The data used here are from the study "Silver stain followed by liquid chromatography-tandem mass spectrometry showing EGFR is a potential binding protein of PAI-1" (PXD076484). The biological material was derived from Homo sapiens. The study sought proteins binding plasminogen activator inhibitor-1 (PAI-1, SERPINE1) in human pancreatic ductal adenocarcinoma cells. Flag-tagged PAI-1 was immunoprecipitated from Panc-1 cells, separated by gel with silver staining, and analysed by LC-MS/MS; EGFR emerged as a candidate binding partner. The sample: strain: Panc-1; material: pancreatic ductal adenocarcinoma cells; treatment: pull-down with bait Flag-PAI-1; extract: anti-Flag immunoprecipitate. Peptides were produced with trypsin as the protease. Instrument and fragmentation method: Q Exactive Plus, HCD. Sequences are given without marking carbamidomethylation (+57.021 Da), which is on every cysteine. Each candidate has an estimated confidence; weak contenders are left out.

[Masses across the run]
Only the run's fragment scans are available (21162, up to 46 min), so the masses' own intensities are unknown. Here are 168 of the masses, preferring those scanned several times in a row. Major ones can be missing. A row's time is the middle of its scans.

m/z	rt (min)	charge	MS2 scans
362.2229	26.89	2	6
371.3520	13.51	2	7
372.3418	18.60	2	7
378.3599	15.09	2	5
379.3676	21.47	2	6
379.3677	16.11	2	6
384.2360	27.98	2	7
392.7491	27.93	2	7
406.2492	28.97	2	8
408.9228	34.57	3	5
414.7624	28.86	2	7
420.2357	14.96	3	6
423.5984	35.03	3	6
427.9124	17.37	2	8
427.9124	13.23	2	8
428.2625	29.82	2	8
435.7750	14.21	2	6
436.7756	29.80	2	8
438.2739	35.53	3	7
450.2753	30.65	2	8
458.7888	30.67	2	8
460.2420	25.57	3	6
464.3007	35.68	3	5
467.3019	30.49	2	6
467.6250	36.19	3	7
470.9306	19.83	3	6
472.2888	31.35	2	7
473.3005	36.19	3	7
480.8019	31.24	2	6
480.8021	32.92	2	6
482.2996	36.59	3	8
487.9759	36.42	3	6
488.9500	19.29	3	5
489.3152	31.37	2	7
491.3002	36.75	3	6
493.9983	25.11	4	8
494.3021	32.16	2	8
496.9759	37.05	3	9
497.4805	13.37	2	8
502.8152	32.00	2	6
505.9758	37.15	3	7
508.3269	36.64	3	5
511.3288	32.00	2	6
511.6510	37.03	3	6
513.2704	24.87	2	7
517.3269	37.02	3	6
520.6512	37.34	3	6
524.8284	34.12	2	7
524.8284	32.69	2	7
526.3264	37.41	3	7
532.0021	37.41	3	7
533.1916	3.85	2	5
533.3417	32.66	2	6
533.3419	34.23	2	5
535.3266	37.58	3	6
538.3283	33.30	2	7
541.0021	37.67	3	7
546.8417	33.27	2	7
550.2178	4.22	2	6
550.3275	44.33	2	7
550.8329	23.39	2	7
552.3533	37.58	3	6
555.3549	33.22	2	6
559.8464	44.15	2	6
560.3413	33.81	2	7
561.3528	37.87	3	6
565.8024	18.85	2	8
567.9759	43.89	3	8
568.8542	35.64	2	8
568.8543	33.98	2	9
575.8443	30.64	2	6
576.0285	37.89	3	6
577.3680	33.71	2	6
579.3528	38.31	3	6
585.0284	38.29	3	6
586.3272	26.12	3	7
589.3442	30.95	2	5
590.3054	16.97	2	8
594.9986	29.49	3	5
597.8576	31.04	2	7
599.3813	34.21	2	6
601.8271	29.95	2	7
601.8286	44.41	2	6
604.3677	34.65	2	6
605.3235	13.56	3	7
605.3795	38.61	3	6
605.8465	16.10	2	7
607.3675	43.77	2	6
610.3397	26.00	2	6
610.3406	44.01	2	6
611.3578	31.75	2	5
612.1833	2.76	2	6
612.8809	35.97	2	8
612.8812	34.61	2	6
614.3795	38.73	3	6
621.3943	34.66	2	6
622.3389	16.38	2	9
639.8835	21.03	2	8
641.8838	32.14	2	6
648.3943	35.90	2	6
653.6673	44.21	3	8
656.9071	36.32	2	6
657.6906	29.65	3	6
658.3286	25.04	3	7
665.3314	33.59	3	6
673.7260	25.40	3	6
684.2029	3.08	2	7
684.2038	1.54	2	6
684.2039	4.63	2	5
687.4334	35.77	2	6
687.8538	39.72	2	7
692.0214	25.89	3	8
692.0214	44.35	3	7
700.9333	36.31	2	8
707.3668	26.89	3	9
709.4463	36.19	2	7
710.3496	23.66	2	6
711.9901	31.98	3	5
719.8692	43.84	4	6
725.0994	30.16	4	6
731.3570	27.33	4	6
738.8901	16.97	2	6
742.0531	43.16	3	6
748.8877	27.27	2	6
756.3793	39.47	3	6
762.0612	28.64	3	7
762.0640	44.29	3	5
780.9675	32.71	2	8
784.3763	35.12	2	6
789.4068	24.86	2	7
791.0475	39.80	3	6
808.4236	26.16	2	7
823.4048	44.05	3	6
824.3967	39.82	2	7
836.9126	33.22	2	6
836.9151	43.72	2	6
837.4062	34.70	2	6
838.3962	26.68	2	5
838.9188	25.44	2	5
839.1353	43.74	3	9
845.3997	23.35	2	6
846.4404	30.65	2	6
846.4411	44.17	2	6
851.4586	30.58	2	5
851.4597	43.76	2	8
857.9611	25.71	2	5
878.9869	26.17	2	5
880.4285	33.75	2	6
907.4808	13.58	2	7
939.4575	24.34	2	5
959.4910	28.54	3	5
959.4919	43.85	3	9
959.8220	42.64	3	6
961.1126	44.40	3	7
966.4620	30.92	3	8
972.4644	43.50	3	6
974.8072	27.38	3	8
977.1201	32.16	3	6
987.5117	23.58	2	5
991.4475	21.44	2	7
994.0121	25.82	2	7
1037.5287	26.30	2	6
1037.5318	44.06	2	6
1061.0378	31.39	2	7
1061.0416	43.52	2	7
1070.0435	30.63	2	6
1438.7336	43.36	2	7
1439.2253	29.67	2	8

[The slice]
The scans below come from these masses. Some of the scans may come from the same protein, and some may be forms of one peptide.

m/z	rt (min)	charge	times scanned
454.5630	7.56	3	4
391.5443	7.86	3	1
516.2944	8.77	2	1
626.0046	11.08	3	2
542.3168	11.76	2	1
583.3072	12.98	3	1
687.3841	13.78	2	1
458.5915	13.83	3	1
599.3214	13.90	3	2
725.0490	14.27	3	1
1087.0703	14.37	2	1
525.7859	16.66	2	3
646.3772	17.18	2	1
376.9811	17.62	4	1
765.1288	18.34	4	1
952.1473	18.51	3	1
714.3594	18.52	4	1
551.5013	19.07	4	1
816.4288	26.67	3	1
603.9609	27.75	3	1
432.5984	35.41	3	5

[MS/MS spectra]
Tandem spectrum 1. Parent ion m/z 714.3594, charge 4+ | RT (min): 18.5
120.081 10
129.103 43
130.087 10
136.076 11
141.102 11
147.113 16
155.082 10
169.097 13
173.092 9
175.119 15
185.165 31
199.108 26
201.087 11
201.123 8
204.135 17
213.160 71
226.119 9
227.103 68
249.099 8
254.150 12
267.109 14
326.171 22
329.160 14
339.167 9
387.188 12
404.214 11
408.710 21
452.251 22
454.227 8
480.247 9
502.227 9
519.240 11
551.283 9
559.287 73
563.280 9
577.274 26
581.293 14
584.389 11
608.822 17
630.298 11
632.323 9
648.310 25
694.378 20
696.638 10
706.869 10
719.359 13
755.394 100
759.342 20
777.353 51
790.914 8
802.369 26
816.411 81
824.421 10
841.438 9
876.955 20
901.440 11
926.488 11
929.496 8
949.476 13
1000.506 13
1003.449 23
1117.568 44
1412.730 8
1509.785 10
Proposed peptide: EHGPGVAEPEVATAPPEKEIPSLDQEK (99%)
Protein: Latent-transforming growth factor beta-binding protein 1 (LTBP1, Q14766)
Interpreted peaks:
755.394 → y13^2+
816.411 → y7
227.103 → int. EP
777.353 → b8
129.103 → y1-H2O
199.108 → int. EP-CO
577.274 → b6
648.310 → b7
1003.449 → b10
452.251 → int. PPEK
326.171 → int. PEV
408.710 → y7^2+
759.342 → b8-H2O
876.955 → y16^2+
694.378 → int. PPEKEI
147.113 → y1
267.109 → b2
581.293 → int. PPEKE
169.097 → int. AP
719.359 → y6
254.150 → int. PGV
387.188 → y3-NH3
404.214 → y3
630.298 → b7-H2O
926.488 → y17^2+
519.240 → y4
141.102 → int. AP-CO
201.087 → int. AE
155.082 → int. GP
706.869 → y12^2+
130.087 → y1-NH3
1509.785 → y13
632.323 → y5
841.438 → y15^2+
551.283 → int. PGVAEP
502.227 → b10^2+
173.092 → int. AT
1412.730 → y12
929.496 → y8
201.123 → int. SL
790.914 → y14^2+
249.099 → b2-H2O
454.227 → int. PGVAE

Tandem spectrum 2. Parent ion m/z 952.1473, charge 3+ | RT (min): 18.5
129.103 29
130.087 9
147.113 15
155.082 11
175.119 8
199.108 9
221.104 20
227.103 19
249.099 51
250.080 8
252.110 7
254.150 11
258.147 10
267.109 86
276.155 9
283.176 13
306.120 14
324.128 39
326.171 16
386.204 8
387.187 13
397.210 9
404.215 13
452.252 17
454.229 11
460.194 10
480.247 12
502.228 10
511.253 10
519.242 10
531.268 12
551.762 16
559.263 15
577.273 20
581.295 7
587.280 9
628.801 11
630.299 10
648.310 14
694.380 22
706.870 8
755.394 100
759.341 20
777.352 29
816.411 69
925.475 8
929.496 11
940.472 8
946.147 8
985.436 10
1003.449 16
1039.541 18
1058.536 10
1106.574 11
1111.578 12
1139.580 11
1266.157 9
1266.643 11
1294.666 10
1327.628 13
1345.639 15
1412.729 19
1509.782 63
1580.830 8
Same neutral mass as scan 1, at another charge and at about the same time. Recurring here: that scan's y3, y4, y7, y8, y12, y12^2+, y13 and y13^2+.
Proposed peptide: EHGPGVAEPEVATAPPEKEIPSLDQEK (99%)
Protein: Latent-transforming growth factor beta-binding protein 1 (LTBP1, Q14766)
Interpreted peaks:
755.394 → y13^2+
267.109 → b2
816.411 → y7
1509.782 → y13
249.099 → b2-H2O
324.128 → b3
129.103 → y1-H2O
777.352 → b8
694.380 → int. PPEKEI
759.341 → b8-H2O
577.273 → b6
1412.729 → y12
227.103 → int. EP
1039.541 → y19^2+
452.252 → int. PPEK
1003.449 → b10
551.762 → b11^2+
326.171 → int. PEV
1345.639 → b14
559.263 → b6-H2O
147.113 → y1
306.120 → b3-H2O
648.310 → b7
1327.628 → b14-H2O
404.215 → y3
387.187 → y3-NH3
1139.580 → y21^2+
254.150 → int. PGV
628.801 → b13-H2O^2+
929.496 → y8
155.082 → int. GP
454.229 → int. PGVAE
460.194 → b5-H2O
519.242 → y4
1058.536 → y9
985.436 → b10-H2O
630.299 → b7-H2O
502.228 → b10^2+
1294.666 → y25^2+
258.147 → y2-H2O
276.155 → y2
199.108 → int. EP-CO
1266.157 → y24^2+
130.087 → y1-NH3
397.210 → int. VAEP
587.280 → b12^2+
386.204 → y3-H2O
706.870 → y12^2+
946.147 → precursor-H2O^3+
1580.830 → y14
581.295 → int. PPEKE

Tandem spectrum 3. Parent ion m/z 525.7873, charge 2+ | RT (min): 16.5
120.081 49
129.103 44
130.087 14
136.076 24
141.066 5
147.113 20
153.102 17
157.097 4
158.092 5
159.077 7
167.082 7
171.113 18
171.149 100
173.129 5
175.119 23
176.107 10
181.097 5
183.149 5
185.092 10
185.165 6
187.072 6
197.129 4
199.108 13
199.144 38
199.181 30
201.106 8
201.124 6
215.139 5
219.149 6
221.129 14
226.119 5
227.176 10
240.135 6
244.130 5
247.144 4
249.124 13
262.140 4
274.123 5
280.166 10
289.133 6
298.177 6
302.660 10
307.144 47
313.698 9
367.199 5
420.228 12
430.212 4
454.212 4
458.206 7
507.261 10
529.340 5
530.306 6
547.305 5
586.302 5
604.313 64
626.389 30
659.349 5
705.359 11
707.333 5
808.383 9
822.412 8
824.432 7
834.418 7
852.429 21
Proposed peptide: VVFTPSICK (99%)
Protein: Latent-transforming growth factor beta-binding protein 1 (LTBP1, Q14766)
Interpreted peaks:
171.149 → a2
604.313 → y5
120.081 → immonium F
307.144 → y2
129.103 → y1-H2O
199.144 → b2
852.429 → y7
147.113 → y1
171.113 → int. TP-CO
221.129 → int. FT-CO
130.087 → y1-NH3
199.108 → int. TP
249.124 → int. FT
420.228 → y3
705.359 → y6
185.092 → int. PS
280.166 → int. PSI-H2O
302.660 → y5^2+
507.261 → y4
458.206 → int. PSIC
834.418 → y7-H2O
167.082 → int. PS-H2O
298.177 → int. PSI
219.149 → int. VF-CO
289.133 → y2-H2O
201.124 → int. SI
181.097 → int. TP-H2O
586.302 → y5-H2O
274.123 → int. IC
173.129 → int. SI-CO
157.097 → int. PS-CO
247.144 → int. VF

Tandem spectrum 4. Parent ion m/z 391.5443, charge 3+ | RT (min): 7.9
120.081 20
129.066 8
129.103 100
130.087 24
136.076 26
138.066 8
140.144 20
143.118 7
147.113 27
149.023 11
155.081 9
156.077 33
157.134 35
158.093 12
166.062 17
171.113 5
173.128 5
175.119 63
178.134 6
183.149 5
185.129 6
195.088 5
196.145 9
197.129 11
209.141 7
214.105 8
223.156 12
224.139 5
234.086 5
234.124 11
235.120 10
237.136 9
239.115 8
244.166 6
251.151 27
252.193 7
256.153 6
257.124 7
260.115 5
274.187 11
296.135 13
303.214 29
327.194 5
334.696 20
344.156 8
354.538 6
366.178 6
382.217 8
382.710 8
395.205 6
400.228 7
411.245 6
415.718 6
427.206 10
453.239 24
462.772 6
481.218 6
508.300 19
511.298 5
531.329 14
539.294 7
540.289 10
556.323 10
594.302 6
Proposed peptide: ALGTHVIHSTH (90%)
Protein: Latent-transforming growth factor beta-binding protein 1 (LTBP1, Q14766)
Interpreted peaks:
157.134 → a2
156.077 → y1
239.115 → y2-H2O
344.156 → y3
129.066 → y2^2+
138.066 → y1-H2O
257.124 → y2
415.718 → y7^2+
185.129 → b2
481.218 → y4
594.302 → y5
224.139 → b3-H2O

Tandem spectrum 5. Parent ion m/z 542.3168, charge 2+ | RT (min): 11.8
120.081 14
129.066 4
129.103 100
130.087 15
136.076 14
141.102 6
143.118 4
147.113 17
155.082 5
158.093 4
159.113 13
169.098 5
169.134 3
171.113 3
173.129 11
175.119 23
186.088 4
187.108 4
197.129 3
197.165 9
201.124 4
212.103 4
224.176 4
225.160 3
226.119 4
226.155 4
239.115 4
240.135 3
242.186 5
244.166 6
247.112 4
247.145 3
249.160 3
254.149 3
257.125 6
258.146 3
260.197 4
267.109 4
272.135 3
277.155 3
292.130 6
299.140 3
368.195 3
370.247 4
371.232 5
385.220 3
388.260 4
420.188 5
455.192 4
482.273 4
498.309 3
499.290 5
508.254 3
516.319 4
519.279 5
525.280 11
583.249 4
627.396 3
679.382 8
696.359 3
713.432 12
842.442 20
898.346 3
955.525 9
Proposed peptide: KLYYQQLK (99%)
Protein: Ubiquitin carboxyl-terminal hydrolase 7 (USP7, Q93009)
Interpreted peaks:
129.103 → y1-H2O
842.442 → y6
147.113 → y1
130.087 → y1-NH3
136.076 → immonium Y
955.525 → y7
679.382 → y5
499.290 → y4-NH3
242.186 → b2
371.232 → y3-NH3
420.188 → int. YQQ
224.176 → b2-H2O
370.247 → y3-H2O
260.197 → y2
516.319 → y4
388.260 → y3
455.192 → int. YYQ
583.249 → int. YYQQ
225.160 → b2-NH3

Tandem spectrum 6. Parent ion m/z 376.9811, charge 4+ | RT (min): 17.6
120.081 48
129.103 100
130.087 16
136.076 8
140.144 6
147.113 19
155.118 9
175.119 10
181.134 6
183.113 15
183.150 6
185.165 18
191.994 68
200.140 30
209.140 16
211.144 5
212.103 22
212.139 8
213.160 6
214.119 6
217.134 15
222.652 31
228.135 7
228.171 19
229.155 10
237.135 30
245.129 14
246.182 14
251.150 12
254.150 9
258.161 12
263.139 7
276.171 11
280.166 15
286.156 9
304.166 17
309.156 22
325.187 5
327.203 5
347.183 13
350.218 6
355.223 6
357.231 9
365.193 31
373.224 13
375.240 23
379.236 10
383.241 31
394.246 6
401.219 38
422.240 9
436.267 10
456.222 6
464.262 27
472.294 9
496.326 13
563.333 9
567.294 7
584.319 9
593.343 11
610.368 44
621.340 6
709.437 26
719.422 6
Proposed peptide: VKFPPNIVNIHVK (99%)
Protein: Latent-transforming growth factor beta-binding protein 1 (LTBP1, Q14766)
Interpreted peaks:
129.103 → y1-H2O
120.081 → immonium F
610.368 → y5
383.241 → y3
365.193 → int. NIH
464.262 → int. VNIH
709.437 → y6
375.240 → b3
309.156 → int. PPN
147.113 → y1
228.171 → b2
130.087 → y1-NH3
246.182 → y2
373.224 → int. KFP
496.326 → y4
276.171 → b5-H2O^2+
593.343 → y5-NH3
229.155 → y2-NH3
472.294 → b4
422.240 → int. PPNI
357.231 → b3-H2O
228.135 → b4-NH3^2+
350.218 → int. IHV
355.223 → y6^2+
456.222 → int. FPPN
211.144 → b2-NH3
327.203 → int. NIV
325.187 → int. PNI

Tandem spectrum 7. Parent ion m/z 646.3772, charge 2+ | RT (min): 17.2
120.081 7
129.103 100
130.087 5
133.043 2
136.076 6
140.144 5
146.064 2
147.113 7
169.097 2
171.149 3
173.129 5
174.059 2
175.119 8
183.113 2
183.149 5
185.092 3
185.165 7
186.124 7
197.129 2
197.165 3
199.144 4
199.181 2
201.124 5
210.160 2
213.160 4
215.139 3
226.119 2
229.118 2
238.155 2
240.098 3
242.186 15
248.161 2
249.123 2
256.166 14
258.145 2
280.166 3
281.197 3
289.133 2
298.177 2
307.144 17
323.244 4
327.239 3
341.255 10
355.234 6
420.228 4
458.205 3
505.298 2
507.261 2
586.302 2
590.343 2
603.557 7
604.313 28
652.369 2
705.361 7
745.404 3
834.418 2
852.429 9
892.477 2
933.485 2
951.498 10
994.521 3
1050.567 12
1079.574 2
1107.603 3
Relative to scan 3, this peptide measures about 241.18 Da heavier. Shared peaks include that scan's y1, y2, y3, y4, y5, y6 and y7.
Proposed peptide: IKVVFTPSICK (99%)
Protein: Latent-transforming growth factor beta-binding protein 1 (LTBP1, Q14766)
Interpreted peaks:
129.103 → y1-H2O
604.313 → y5
307.144 → y2
242.186 → b2
1050.567 → y9
341.255 → b3
951.498 → y8
852.429 → y7
120.081 → immonium F
705.361 → y6
147.113 → y1
130.087 → y1-NH3
420.228 → y3
323.244 → b3-H2O
280.166 → int. PSI-H2O
458.205 → int. PSIC
327.239 → int. KVV
289.133 → y2-H2O
133.043 → immonium C(cam)
834.418 → y7-H2O
507.261 → y4
933.485 → y8-H2O
298.177 → int. PSI
586.302 → y5-H2O

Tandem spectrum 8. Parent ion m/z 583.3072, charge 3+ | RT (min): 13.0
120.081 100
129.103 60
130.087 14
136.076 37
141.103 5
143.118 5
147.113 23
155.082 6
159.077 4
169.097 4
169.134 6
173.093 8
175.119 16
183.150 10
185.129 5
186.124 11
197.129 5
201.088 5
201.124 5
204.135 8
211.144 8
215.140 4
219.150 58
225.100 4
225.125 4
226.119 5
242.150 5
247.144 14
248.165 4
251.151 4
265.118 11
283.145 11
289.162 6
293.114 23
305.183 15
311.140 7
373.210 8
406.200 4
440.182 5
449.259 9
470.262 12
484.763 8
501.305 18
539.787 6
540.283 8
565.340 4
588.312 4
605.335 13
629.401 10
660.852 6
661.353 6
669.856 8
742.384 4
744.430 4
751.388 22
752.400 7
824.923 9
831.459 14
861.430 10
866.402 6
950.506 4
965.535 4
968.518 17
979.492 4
Proposed peptide: VFYELQHSDKPVGTK (99%)
Protein: Ubiquitin carboxyl-terminal hydrolase 7 (USP7, Q93009)
Interpreted peaks:
120.081 → immonium F
129.103 → y1-H2O
219.150 → a2
136.076 → immonium Y
293.114 → int. YE
147.113 → y1
751.388 → y13^2+
501.305 → y5
968.518 → y9
305.183 → y3
130.087 → y1-NH3
831.459 → y8
247.144 → b2
605.335 → y11^2+
283.145 → int. FY-CO
265.118 → int. YE-CO
629.401 → y6
824.923 → y14^2+
540.283 → y10-NH3^2+
669.856 → y12^2+
484.763 → y9^2+
311.140 → int. FY
661.353 → y12-H2O^2+ iso1
660.852 → y12-H2O^2+
539.787 → y10-H2O^2+
169.134 → int. PV-CO
242.150 → y5-H2O^2+
440.182 → int. FYE
197.129 → int. PV
742.384 → y13-H2O^2+
406.200 → int. YEL
159.077 → int. GT
744.430 → y7
225.100 → int. HS
950.506 → y9-H2O

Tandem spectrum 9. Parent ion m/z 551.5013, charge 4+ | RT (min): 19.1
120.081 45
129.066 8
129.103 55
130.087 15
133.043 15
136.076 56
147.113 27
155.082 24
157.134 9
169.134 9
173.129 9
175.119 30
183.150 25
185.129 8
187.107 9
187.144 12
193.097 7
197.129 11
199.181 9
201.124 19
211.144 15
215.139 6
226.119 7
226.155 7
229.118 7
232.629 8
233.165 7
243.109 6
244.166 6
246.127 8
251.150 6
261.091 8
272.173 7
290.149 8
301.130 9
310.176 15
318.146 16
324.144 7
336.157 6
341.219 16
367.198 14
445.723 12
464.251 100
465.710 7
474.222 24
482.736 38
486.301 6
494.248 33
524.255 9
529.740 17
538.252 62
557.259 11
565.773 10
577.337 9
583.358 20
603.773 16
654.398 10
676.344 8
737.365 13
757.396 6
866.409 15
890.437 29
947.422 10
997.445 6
Proposed peptide: KPSYHGYNQMMECLPGYK (99%)
Protein: Latent-transforming growth factor beta-binding protein 1 (LTBP1, Q14766)
Interpreted peaks:
464.251 → y4
538.252 → b9^2+
136.076 → immonium Y
129.103 → y1-H2O
147.113 → y1
474.222 → b8^2+
529.740 → b9-NH3^2+
603.773 → b10^2+
318.146 → int. PGY
130.087 → y1-NH3
133.043 → immonium C(cam)
310.176 → y2
866.409 → y7
367.198 → y3
737.365 → y6
577.337 → y5
232.629 → y4^2+
465.710 → b8-NH3^2+
226.155 → b2
997.445 → y8

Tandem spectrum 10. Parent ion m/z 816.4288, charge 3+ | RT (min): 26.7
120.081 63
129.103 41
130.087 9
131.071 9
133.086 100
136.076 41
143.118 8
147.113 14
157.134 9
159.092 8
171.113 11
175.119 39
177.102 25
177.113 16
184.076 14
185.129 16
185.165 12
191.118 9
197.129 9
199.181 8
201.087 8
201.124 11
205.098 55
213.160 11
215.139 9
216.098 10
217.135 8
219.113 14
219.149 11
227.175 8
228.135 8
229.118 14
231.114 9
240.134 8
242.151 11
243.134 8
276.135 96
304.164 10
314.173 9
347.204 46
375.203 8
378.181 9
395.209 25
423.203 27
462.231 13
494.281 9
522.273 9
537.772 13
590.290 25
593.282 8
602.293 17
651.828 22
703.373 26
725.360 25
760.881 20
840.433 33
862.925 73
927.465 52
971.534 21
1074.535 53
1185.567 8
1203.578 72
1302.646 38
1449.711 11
Proposed peptide: no reliable match

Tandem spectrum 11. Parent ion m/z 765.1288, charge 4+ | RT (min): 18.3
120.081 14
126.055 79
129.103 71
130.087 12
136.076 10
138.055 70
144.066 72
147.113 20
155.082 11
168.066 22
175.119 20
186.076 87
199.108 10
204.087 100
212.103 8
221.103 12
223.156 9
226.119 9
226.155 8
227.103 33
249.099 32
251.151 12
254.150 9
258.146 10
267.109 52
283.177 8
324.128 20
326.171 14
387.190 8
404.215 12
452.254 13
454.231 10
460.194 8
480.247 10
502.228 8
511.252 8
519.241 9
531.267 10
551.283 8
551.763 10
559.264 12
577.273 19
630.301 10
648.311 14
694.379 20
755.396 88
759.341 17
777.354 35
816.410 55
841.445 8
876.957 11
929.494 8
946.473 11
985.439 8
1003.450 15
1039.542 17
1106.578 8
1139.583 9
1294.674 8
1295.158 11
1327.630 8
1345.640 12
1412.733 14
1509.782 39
Proposed peptide: unidentified

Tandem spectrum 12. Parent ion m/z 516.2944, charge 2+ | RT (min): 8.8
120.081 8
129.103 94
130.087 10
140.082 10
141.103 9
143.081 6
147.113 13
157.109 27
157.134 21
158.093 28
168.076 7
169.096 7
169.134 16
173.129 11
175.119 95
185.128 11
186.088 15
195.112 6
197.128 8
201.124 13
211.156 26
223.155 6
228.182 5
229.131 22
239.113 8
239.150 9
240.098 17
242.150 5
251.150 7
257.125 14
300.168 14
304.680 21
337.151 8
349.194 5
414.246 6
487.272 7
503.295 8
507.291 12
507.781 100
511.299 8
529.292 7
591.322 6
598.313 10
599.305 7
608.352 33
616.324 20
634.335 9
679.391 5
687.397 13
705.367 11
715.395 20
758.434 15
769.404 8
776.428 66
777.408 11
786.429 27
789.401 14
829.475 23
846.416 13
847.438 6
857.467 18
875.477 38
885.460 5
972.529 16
Proposed peptide: RVAAMSVAAR (99%)
Protein: Pre-mRNA-splicing factor ATP-dependent RNA helicase DHX16 (DHX16, O60231)
Interpreted peaks:
507.781 → precursor-NH3^2+
175.119 → y1
875.477 → y9
158.093 → y1-NH3
786.429 → b8
157.109 → y1-H2O
829.475 → a9
229.131 → y2-NH3
715.395 → b7
616.324 → b6
857.467 → b9
758.434 → a8
300.168 → y3-NH3
687.397 → a7
507.291 → precursor-H2O^2+
705.367 → y7
598.313 → b6-H2O
239.150 → b2-NH3
634.335 → y6
503.295 → y5
769.404 → b8-NH3
529.292 → b5
143.081 → int. AA
228.182 → a2
349.194 → b7-H2O^2+
242.150 → int. VAA

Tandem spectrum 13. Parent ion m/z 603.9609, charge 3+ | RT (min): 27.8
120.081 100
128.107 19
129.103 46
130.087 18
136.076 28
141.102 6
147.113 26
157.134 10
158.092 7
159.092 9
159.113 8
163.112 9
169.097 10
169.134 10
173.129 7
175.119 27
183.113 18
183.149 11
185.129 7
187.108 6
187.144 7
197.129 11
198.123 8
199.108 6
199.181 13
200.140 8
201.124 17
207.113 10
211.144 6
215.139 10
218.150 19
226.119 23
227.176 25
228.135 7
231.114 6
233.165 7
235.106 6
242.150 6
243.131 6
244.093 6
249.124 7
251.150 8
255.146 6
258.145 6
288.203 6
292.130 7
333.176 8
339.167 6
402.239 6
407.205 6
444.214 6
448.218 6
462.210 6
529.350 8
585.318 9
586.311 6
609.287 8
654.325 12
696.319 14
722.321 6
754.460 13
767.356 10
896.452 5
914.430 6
Proposed peptide: SKGYAFIEFASFEDAK (99%)
Protein: Nucleolin (NCL, P19338)
Interpreted peaks:
120.081 → immonium F
129.103 → y1-H2O
136.076 → immonium Y
147.113 → y1
218.150 → y2
130.087 → y1-NH3
201.124 → y2-NH3
696.319 → y6
654.325 → b6
767.356 → y7
200.140 → y2-H2O
198.123 → b2-H2O
333.176 → y3
609.287 → y5
292.130 → int. GYA
199.108 → b2-NH3
914.430 → y8
255.146 → b3-H2O
444.214 → y4-H2O
896.452 → b8

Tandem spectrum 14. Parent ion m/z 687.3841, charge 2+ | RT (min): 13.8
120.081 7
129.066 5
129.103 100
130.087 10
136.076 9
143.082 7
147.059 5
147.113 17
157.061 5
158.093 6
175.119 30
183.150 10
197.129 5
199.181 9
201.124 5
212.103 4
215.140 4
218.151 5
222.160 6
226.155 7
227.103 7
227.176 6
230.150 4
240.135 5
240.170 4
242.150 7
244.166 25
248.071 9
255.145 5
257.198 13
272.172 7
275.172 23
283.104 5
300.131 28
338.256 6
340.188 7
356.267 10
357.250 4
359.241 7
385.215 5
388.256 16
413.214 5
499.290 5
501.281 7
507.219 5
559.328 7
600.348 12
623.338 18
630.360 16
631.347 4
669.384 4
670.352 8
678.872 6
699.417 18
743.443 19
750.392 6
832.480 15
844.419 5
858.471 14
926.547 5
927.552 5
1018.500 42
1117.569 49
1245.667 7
Proposed peptide: KKVCDIAAELAR (99%)
Protein: Importin-5 (IPO5, O00410)
Interpreted peaks:
1117.569 → y10
1018.500 → y9
175.119 → y1
743.443 → y7
623.338 → y11^2+
630.360 → y6
858.471 → y8
257.198 → b2
356.267 → b3
359.241 → y3
1245.667 → y11
678.872 → precursor-NH3^2+
338.256 → b3-H2O
158.093 → y1-NH3
240.170 → b2-NH3

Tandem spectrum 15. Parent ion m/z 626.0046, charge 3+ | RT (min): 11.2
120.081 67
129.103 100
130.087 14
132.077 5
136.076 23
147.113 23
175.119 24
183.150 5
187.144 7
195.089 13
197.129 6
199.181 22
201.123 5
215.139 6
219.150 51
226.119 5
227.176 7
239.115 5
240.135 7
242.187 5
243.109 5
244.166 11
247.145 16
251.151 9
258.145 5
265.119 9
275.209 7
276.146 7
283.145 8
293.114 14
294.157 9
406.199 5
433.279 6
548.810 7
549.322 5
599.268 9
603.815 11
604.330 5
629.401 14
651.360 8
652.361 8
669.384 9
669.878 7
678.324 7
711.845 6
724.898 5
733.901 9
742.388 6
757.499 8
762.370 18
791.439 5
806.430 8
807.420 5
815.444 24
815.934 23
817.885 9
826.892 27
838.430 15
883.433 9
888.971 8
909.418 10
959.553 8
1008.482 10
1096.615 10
Compared with scan 8, this peptide measures about 128.09 Da heavier. The peaks in common include scan 8's b2 and y1. Shifted by that mass: scan 8's y3 to 433.279 (y4 here), y5 to 629.401 (y6 here), y6 to 757.499 (y7 here), y8 to 959.553 (y9 here), y9 to 1096.615 (y10 here).
Proposed peptide: VFYELQHSDKPVGTKK (99%)
Protein: Ubiquitin carboxyl-terminal hydrolase 7 (USP7, Q93009)
Interpreted peaks:
129.103 → y1-H2O
120.081 → immonium F
219.150 → a2
815.444 → y14^2+
147.113 → y1
136.076 → immonium Y
247.145 → b2
629.401 → y6
293.114 → int. YE
130.087 → y1-NH3
1096.615 → y10
733.901 → y13^2+
669.384 → y12^2+
265.119 → int. YE-CO
888.971 → y15^2+
806.430 → y14-H2O^2+
757.499 → y7
959.553 → y9
275.209 → y2
240.135 → int. VGT-H2O
548.810 → y10^2+
433.279 → y4
197.129 → int. PV
724.898 → y13-H2O^2+
406.199 → int. YEL
258.145 → int. VGT
604.330 → y11-NH3^2+

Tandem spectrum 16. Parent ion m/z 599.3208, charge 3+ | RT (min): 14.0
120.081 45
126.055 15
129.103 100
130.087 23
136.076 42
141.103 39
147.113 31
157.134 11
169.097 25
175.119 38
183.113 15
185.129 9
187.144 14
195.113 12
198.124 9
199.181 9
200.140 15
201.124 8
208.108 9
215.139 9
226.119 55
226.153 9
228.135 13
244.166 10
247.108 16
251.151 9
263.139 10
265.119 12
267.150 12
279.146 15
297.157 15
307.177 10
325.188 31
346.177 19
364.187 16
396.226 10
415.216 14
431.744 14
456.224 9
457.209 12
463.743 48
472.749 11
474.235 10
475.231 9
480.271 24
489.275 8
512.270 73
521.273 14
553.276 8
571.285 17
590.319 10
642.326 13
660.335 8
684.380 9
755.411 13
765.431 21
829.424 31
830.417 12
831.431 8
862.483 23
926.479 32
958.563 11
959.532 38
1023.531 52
Proposed peptide: unidentified

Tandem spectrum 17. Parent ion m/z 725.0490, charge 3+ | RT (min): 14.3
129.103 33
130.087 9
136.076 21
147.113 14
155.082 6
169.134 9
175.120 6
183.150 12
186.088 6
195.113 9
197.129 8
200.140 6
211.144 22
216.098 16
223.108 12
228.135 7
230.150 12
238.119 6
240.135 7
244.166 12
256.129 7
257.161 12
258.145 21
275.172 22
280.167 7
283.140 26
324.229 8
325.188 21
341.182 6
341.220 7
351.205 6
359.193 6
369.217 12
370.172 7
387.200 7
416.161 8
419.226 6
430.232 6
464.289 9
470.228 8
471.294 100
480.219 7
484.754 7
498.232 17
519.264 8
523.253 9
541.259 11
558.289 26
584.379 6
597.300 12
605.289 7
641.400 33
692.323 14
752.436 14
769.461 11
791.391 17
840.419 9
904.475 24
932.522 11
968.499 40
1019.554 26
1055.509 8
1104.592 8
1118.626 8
Proposed peptide: TKEAQPGQSQVSYQGLPVQK (99%)
Protein: Latent-transforming growth factor beta-binding protein 1 (LTBP1, Q14766)
Interpreted peaks:
471.294 → y4
129.103 → y1-H2O
641.400 → y6
283.140 → int. QPG
558.289 → b5
1019.554 → y9
275.172 → y2
211.144 → int. LP
136.076 → immonium Y
325.188 → int. PVQ
258.145 → y2-NH3
498.232 → int. PGQSQ
216.098 → int. QS
147.113 → y1
752.436 → y7-NH3
257.161 → y2-H2O
183.150 → int. LP-CO
597.300 → int. PGQSQV
230.150 → b2
769.461 → y7
541.259 → b5-NH3
932.522 → y8
130.087 → y1-NH3
169.134 → int. PV-CO
840.419 → b8
1055.509 → b10
1118.626 → y10
197.129 → int. PV
228.135 → int. QV
370.172 → int. PGQS
341.182 → b3-H2O
584.379 → y5
359.193 → b3
430.232 → b4
200.140 → int. QV-CO
155.082 → int. PG
186.088 → int. GQ

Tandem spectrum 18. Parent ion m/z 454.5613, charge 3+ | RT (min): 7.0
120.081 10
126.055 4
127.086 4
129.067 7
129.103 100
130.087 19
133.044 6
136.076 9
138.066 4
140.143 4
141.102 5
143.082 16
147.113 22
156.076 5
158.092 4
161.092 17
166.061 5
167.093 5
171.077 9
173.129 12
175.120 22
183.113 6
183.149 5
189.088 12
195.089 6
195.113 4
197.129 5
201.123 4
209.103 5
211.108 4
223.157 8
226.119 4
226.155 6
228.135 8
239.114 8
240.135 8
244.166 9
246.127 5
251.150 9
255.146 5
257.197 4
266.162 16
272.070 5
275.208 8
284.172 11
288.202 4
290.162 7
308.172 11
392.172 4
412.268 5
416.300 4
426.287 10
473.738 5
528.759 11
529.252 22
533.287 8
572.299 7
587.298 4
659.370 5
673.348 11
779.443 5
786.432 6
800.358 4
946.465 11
Proposed peptide: STVQCLTCHKK (99%)
Protein: Ubiquitin carboxyl-terminal hydrolase 8 (USP8, P40818)
Interpreted peaks:
129.103 → y1-H2O
147.113 → y1
529.252 → y8-NH3^2+
130.087 → y1-NH3
161.092 → a2
189.088 → b2
946.465 → y7
528.759 → y8-H2O^2+
673.348 → y5
171.077 → b2-H2O
275.208 → y2
572.299 → y4
133.044 → immonium C(cam)
786.432 → y6
412.268 → y3
473.738 → y7^2+
587.298 → y9^2+
257.197 → y2-H2O

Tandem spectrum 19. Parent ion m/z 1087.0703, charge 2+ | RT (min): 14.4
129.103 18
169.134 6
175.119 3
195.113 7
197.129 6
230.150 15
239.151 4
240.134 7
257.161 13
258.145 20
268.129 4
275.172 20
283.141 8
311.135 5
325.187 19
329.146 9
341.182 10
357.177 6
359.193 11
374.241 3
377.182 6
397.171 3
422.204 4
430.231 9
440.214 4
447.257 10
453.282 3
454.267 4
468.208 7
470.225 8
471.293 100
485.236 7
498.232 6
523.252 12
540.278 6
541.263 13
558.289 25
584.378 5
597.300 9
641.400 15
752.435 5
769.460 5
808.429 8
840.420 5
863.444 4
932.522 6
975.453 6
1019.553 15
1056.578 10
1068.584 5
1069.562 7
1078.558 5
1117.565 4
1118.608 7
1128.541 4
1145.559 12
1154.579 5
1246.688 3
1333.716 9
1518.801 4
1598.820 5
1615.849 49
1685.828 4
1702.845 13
Same neutral mass as scan 17, in a different charge state and at about the same time. Recurring here: that scan's b8, y2, y4, y5, y6, y7, y8 and y9.
Proposed peptide: TKEAQPGQSQVSYQGLPVQK (99%)
Protein: Latent-transforming growth factor beta-binding protein 1 (LTBP1, Q14766)
Interpreted peaks:
471.293 → y4
1615.849 → y15
558.289 → b5
275.172 → y2
258.145 → y2-NH3
325.187 → int. PVQ
129.103 → y1-H2O
641.400 → y6
230.150 → b2
1019.553 → y9
541.263 → b5-NH3
1702.845 → b16
257.161 → y2-H2O
359.193 → b3
341.182 → b3-H2O
597.300 → int. PGQSQV
329.146 → int. EAQ
430.231 → b4
1333.716 → y12
808.429 → y15^2+
283.141 → int. QPG
169.134 → int. PV-CO
197.129 → int. PV
932.522 → y8
540.278 → b5-H2O
498.232 → int. PGQSQ
769.460 → y7
840.420 → b8
1078.558 → precursor-NH3^2+
584.378 → y5
1598.820 → y15-NH3
752.435 → y7-NH3
1154.579 → b11
311.135 → int. EAQ-H2O
863.444 → y16-H2O^2+
1685.828 → b16-NH3
454.267 → y4-NH3
1518.801 → y14
1246.688 → y11
374.241 → y3
453.282 → y4-H2O

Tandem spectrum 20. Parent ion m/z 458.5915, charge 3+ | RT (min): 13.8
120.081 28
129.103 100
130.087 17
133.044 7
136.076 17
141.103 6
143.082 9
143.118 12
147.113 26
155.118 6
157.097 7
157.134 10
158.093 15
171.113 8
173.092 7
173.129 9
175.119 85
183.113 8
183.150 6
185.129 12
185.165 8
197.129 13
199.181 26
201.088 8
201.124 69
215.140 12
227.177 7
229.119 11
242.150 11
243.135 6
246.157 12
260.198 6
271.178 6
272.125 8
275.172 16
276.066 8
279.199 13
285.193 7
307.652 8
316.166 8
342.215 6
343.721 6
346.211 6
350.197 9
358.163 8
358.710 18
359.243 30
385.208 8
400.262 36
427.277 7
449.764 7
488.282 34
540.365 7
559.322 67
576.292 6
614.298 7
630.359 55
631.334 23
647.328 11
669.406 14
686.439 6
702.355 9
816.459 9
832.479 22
Same neutral mass as scan 14, at another charge and at about the same time. Recurring here: that scan's y1, y3 and y6.
Proposed peptide: KKVCDIAAELAR (99%)
Protein: Importin-5 (IPO5, O00410)
Interpreted peaks:
129.103 → b2^2+
175.119 → y1
201.124 → int. DI-CO
559.322 → y5
630.359 → y6
488.282 → y4
359.243 → y3
158.093 → y1-NH3
215.140 → int. EL-CO
185.129 → int. IA
246.157 → y2
229.119 → int. DI
157.134 → int. IA-CO
143.082 → int. AA
272.125 → int. AAE
385.208 → int. IAAE
201.088 → int. AE
316.166 → b5^2+
307.652 → b5-NH3^2+
276.066 → int. CD
173.092 → int. AE-CO
133.044 → immonium C(cam)
614.298 → b5-NH3
243.135 → int. EL
342.215 → y3-NH3

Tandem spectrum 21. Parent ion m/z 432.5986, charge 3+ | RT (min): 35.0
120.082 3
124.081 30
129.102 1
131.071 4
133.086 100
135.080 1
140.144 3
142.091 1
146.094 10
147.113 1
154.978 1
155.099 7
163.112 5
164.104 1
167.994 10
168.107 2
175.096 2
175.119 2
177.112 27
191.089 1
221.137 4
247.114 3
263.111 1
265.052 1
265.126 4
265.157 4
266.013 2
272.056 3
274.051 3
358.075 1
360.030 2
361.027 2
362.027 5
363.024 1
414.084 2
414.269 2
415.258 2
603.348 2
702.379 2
Proposed peptide: unassigned

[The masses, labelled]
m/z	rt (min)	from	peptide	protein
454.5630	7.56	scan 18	STVQCLTCHKK	USP8
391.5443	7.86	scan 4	ALGTHVIHSTH	LTBP1
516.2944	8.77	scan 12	RVAAMSVAAR	DHX16
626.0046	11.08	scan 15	VFYELQHSDKPVGTKK	USP7
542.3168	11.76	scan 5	KLYYQQLK	USP7
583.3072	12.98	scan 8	VFYELQHSDKPVGTK	USP7
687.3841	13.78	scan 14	KKVCDIAAELAR	IPO5
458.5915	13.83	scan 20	KKVCDIAAELAR	IPO5
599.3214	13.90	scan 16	unassigned	-
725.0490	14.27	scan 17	TKEAQPGQSQVSYQGLPVQK	LTBP1
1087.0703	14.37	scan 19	TKEAQPGQSQVSYQGLPVQK	LTBP1
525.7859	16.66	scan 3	VVFTPSICK	LTBP1
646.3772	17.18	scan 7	IKVVFTPSICK	LTBP1
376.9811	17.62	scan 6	VKFPPNIVNIHVK	LTBP1
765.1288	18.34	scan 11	unassigned	-
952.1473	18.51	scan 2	EHGPGVAEPEVATAPPEKEIPSLDQEK	LTBP1
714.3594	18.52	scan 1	EHGPGVAEPEVATAPPEKEIPSLDQEK	LTBP1
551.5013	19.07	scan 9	KPSYHGYNQMMECLPGYK	LTBP1
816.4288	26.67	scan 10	unassigned	-
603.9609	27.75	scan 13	SKGYAFIEFASFEDAK	NCL
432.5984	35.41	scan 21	probably a PEG-type polymer or detergent, one of a series 44.026 Da apart in neutral mass	-

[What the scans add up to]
- Scans 1, 2, 3, 4, 6, 7, 9, 17 and 19: 7 peptides of Latent-transforming growth factor beta-binding protein 1 (LTBP1, Q14766). These scans cover residues 352-362, 452-462, 476-488, 511-530, 600-617 and 789-815 of its 1721 residues.
- Scans 5, 8 and 15: 3 peptides of Ubiquitin carboxyl-terminal hydrolase 7 (USP7, Q93009). These scans cover residues 263-278 and 875-882 of its 1102 residues.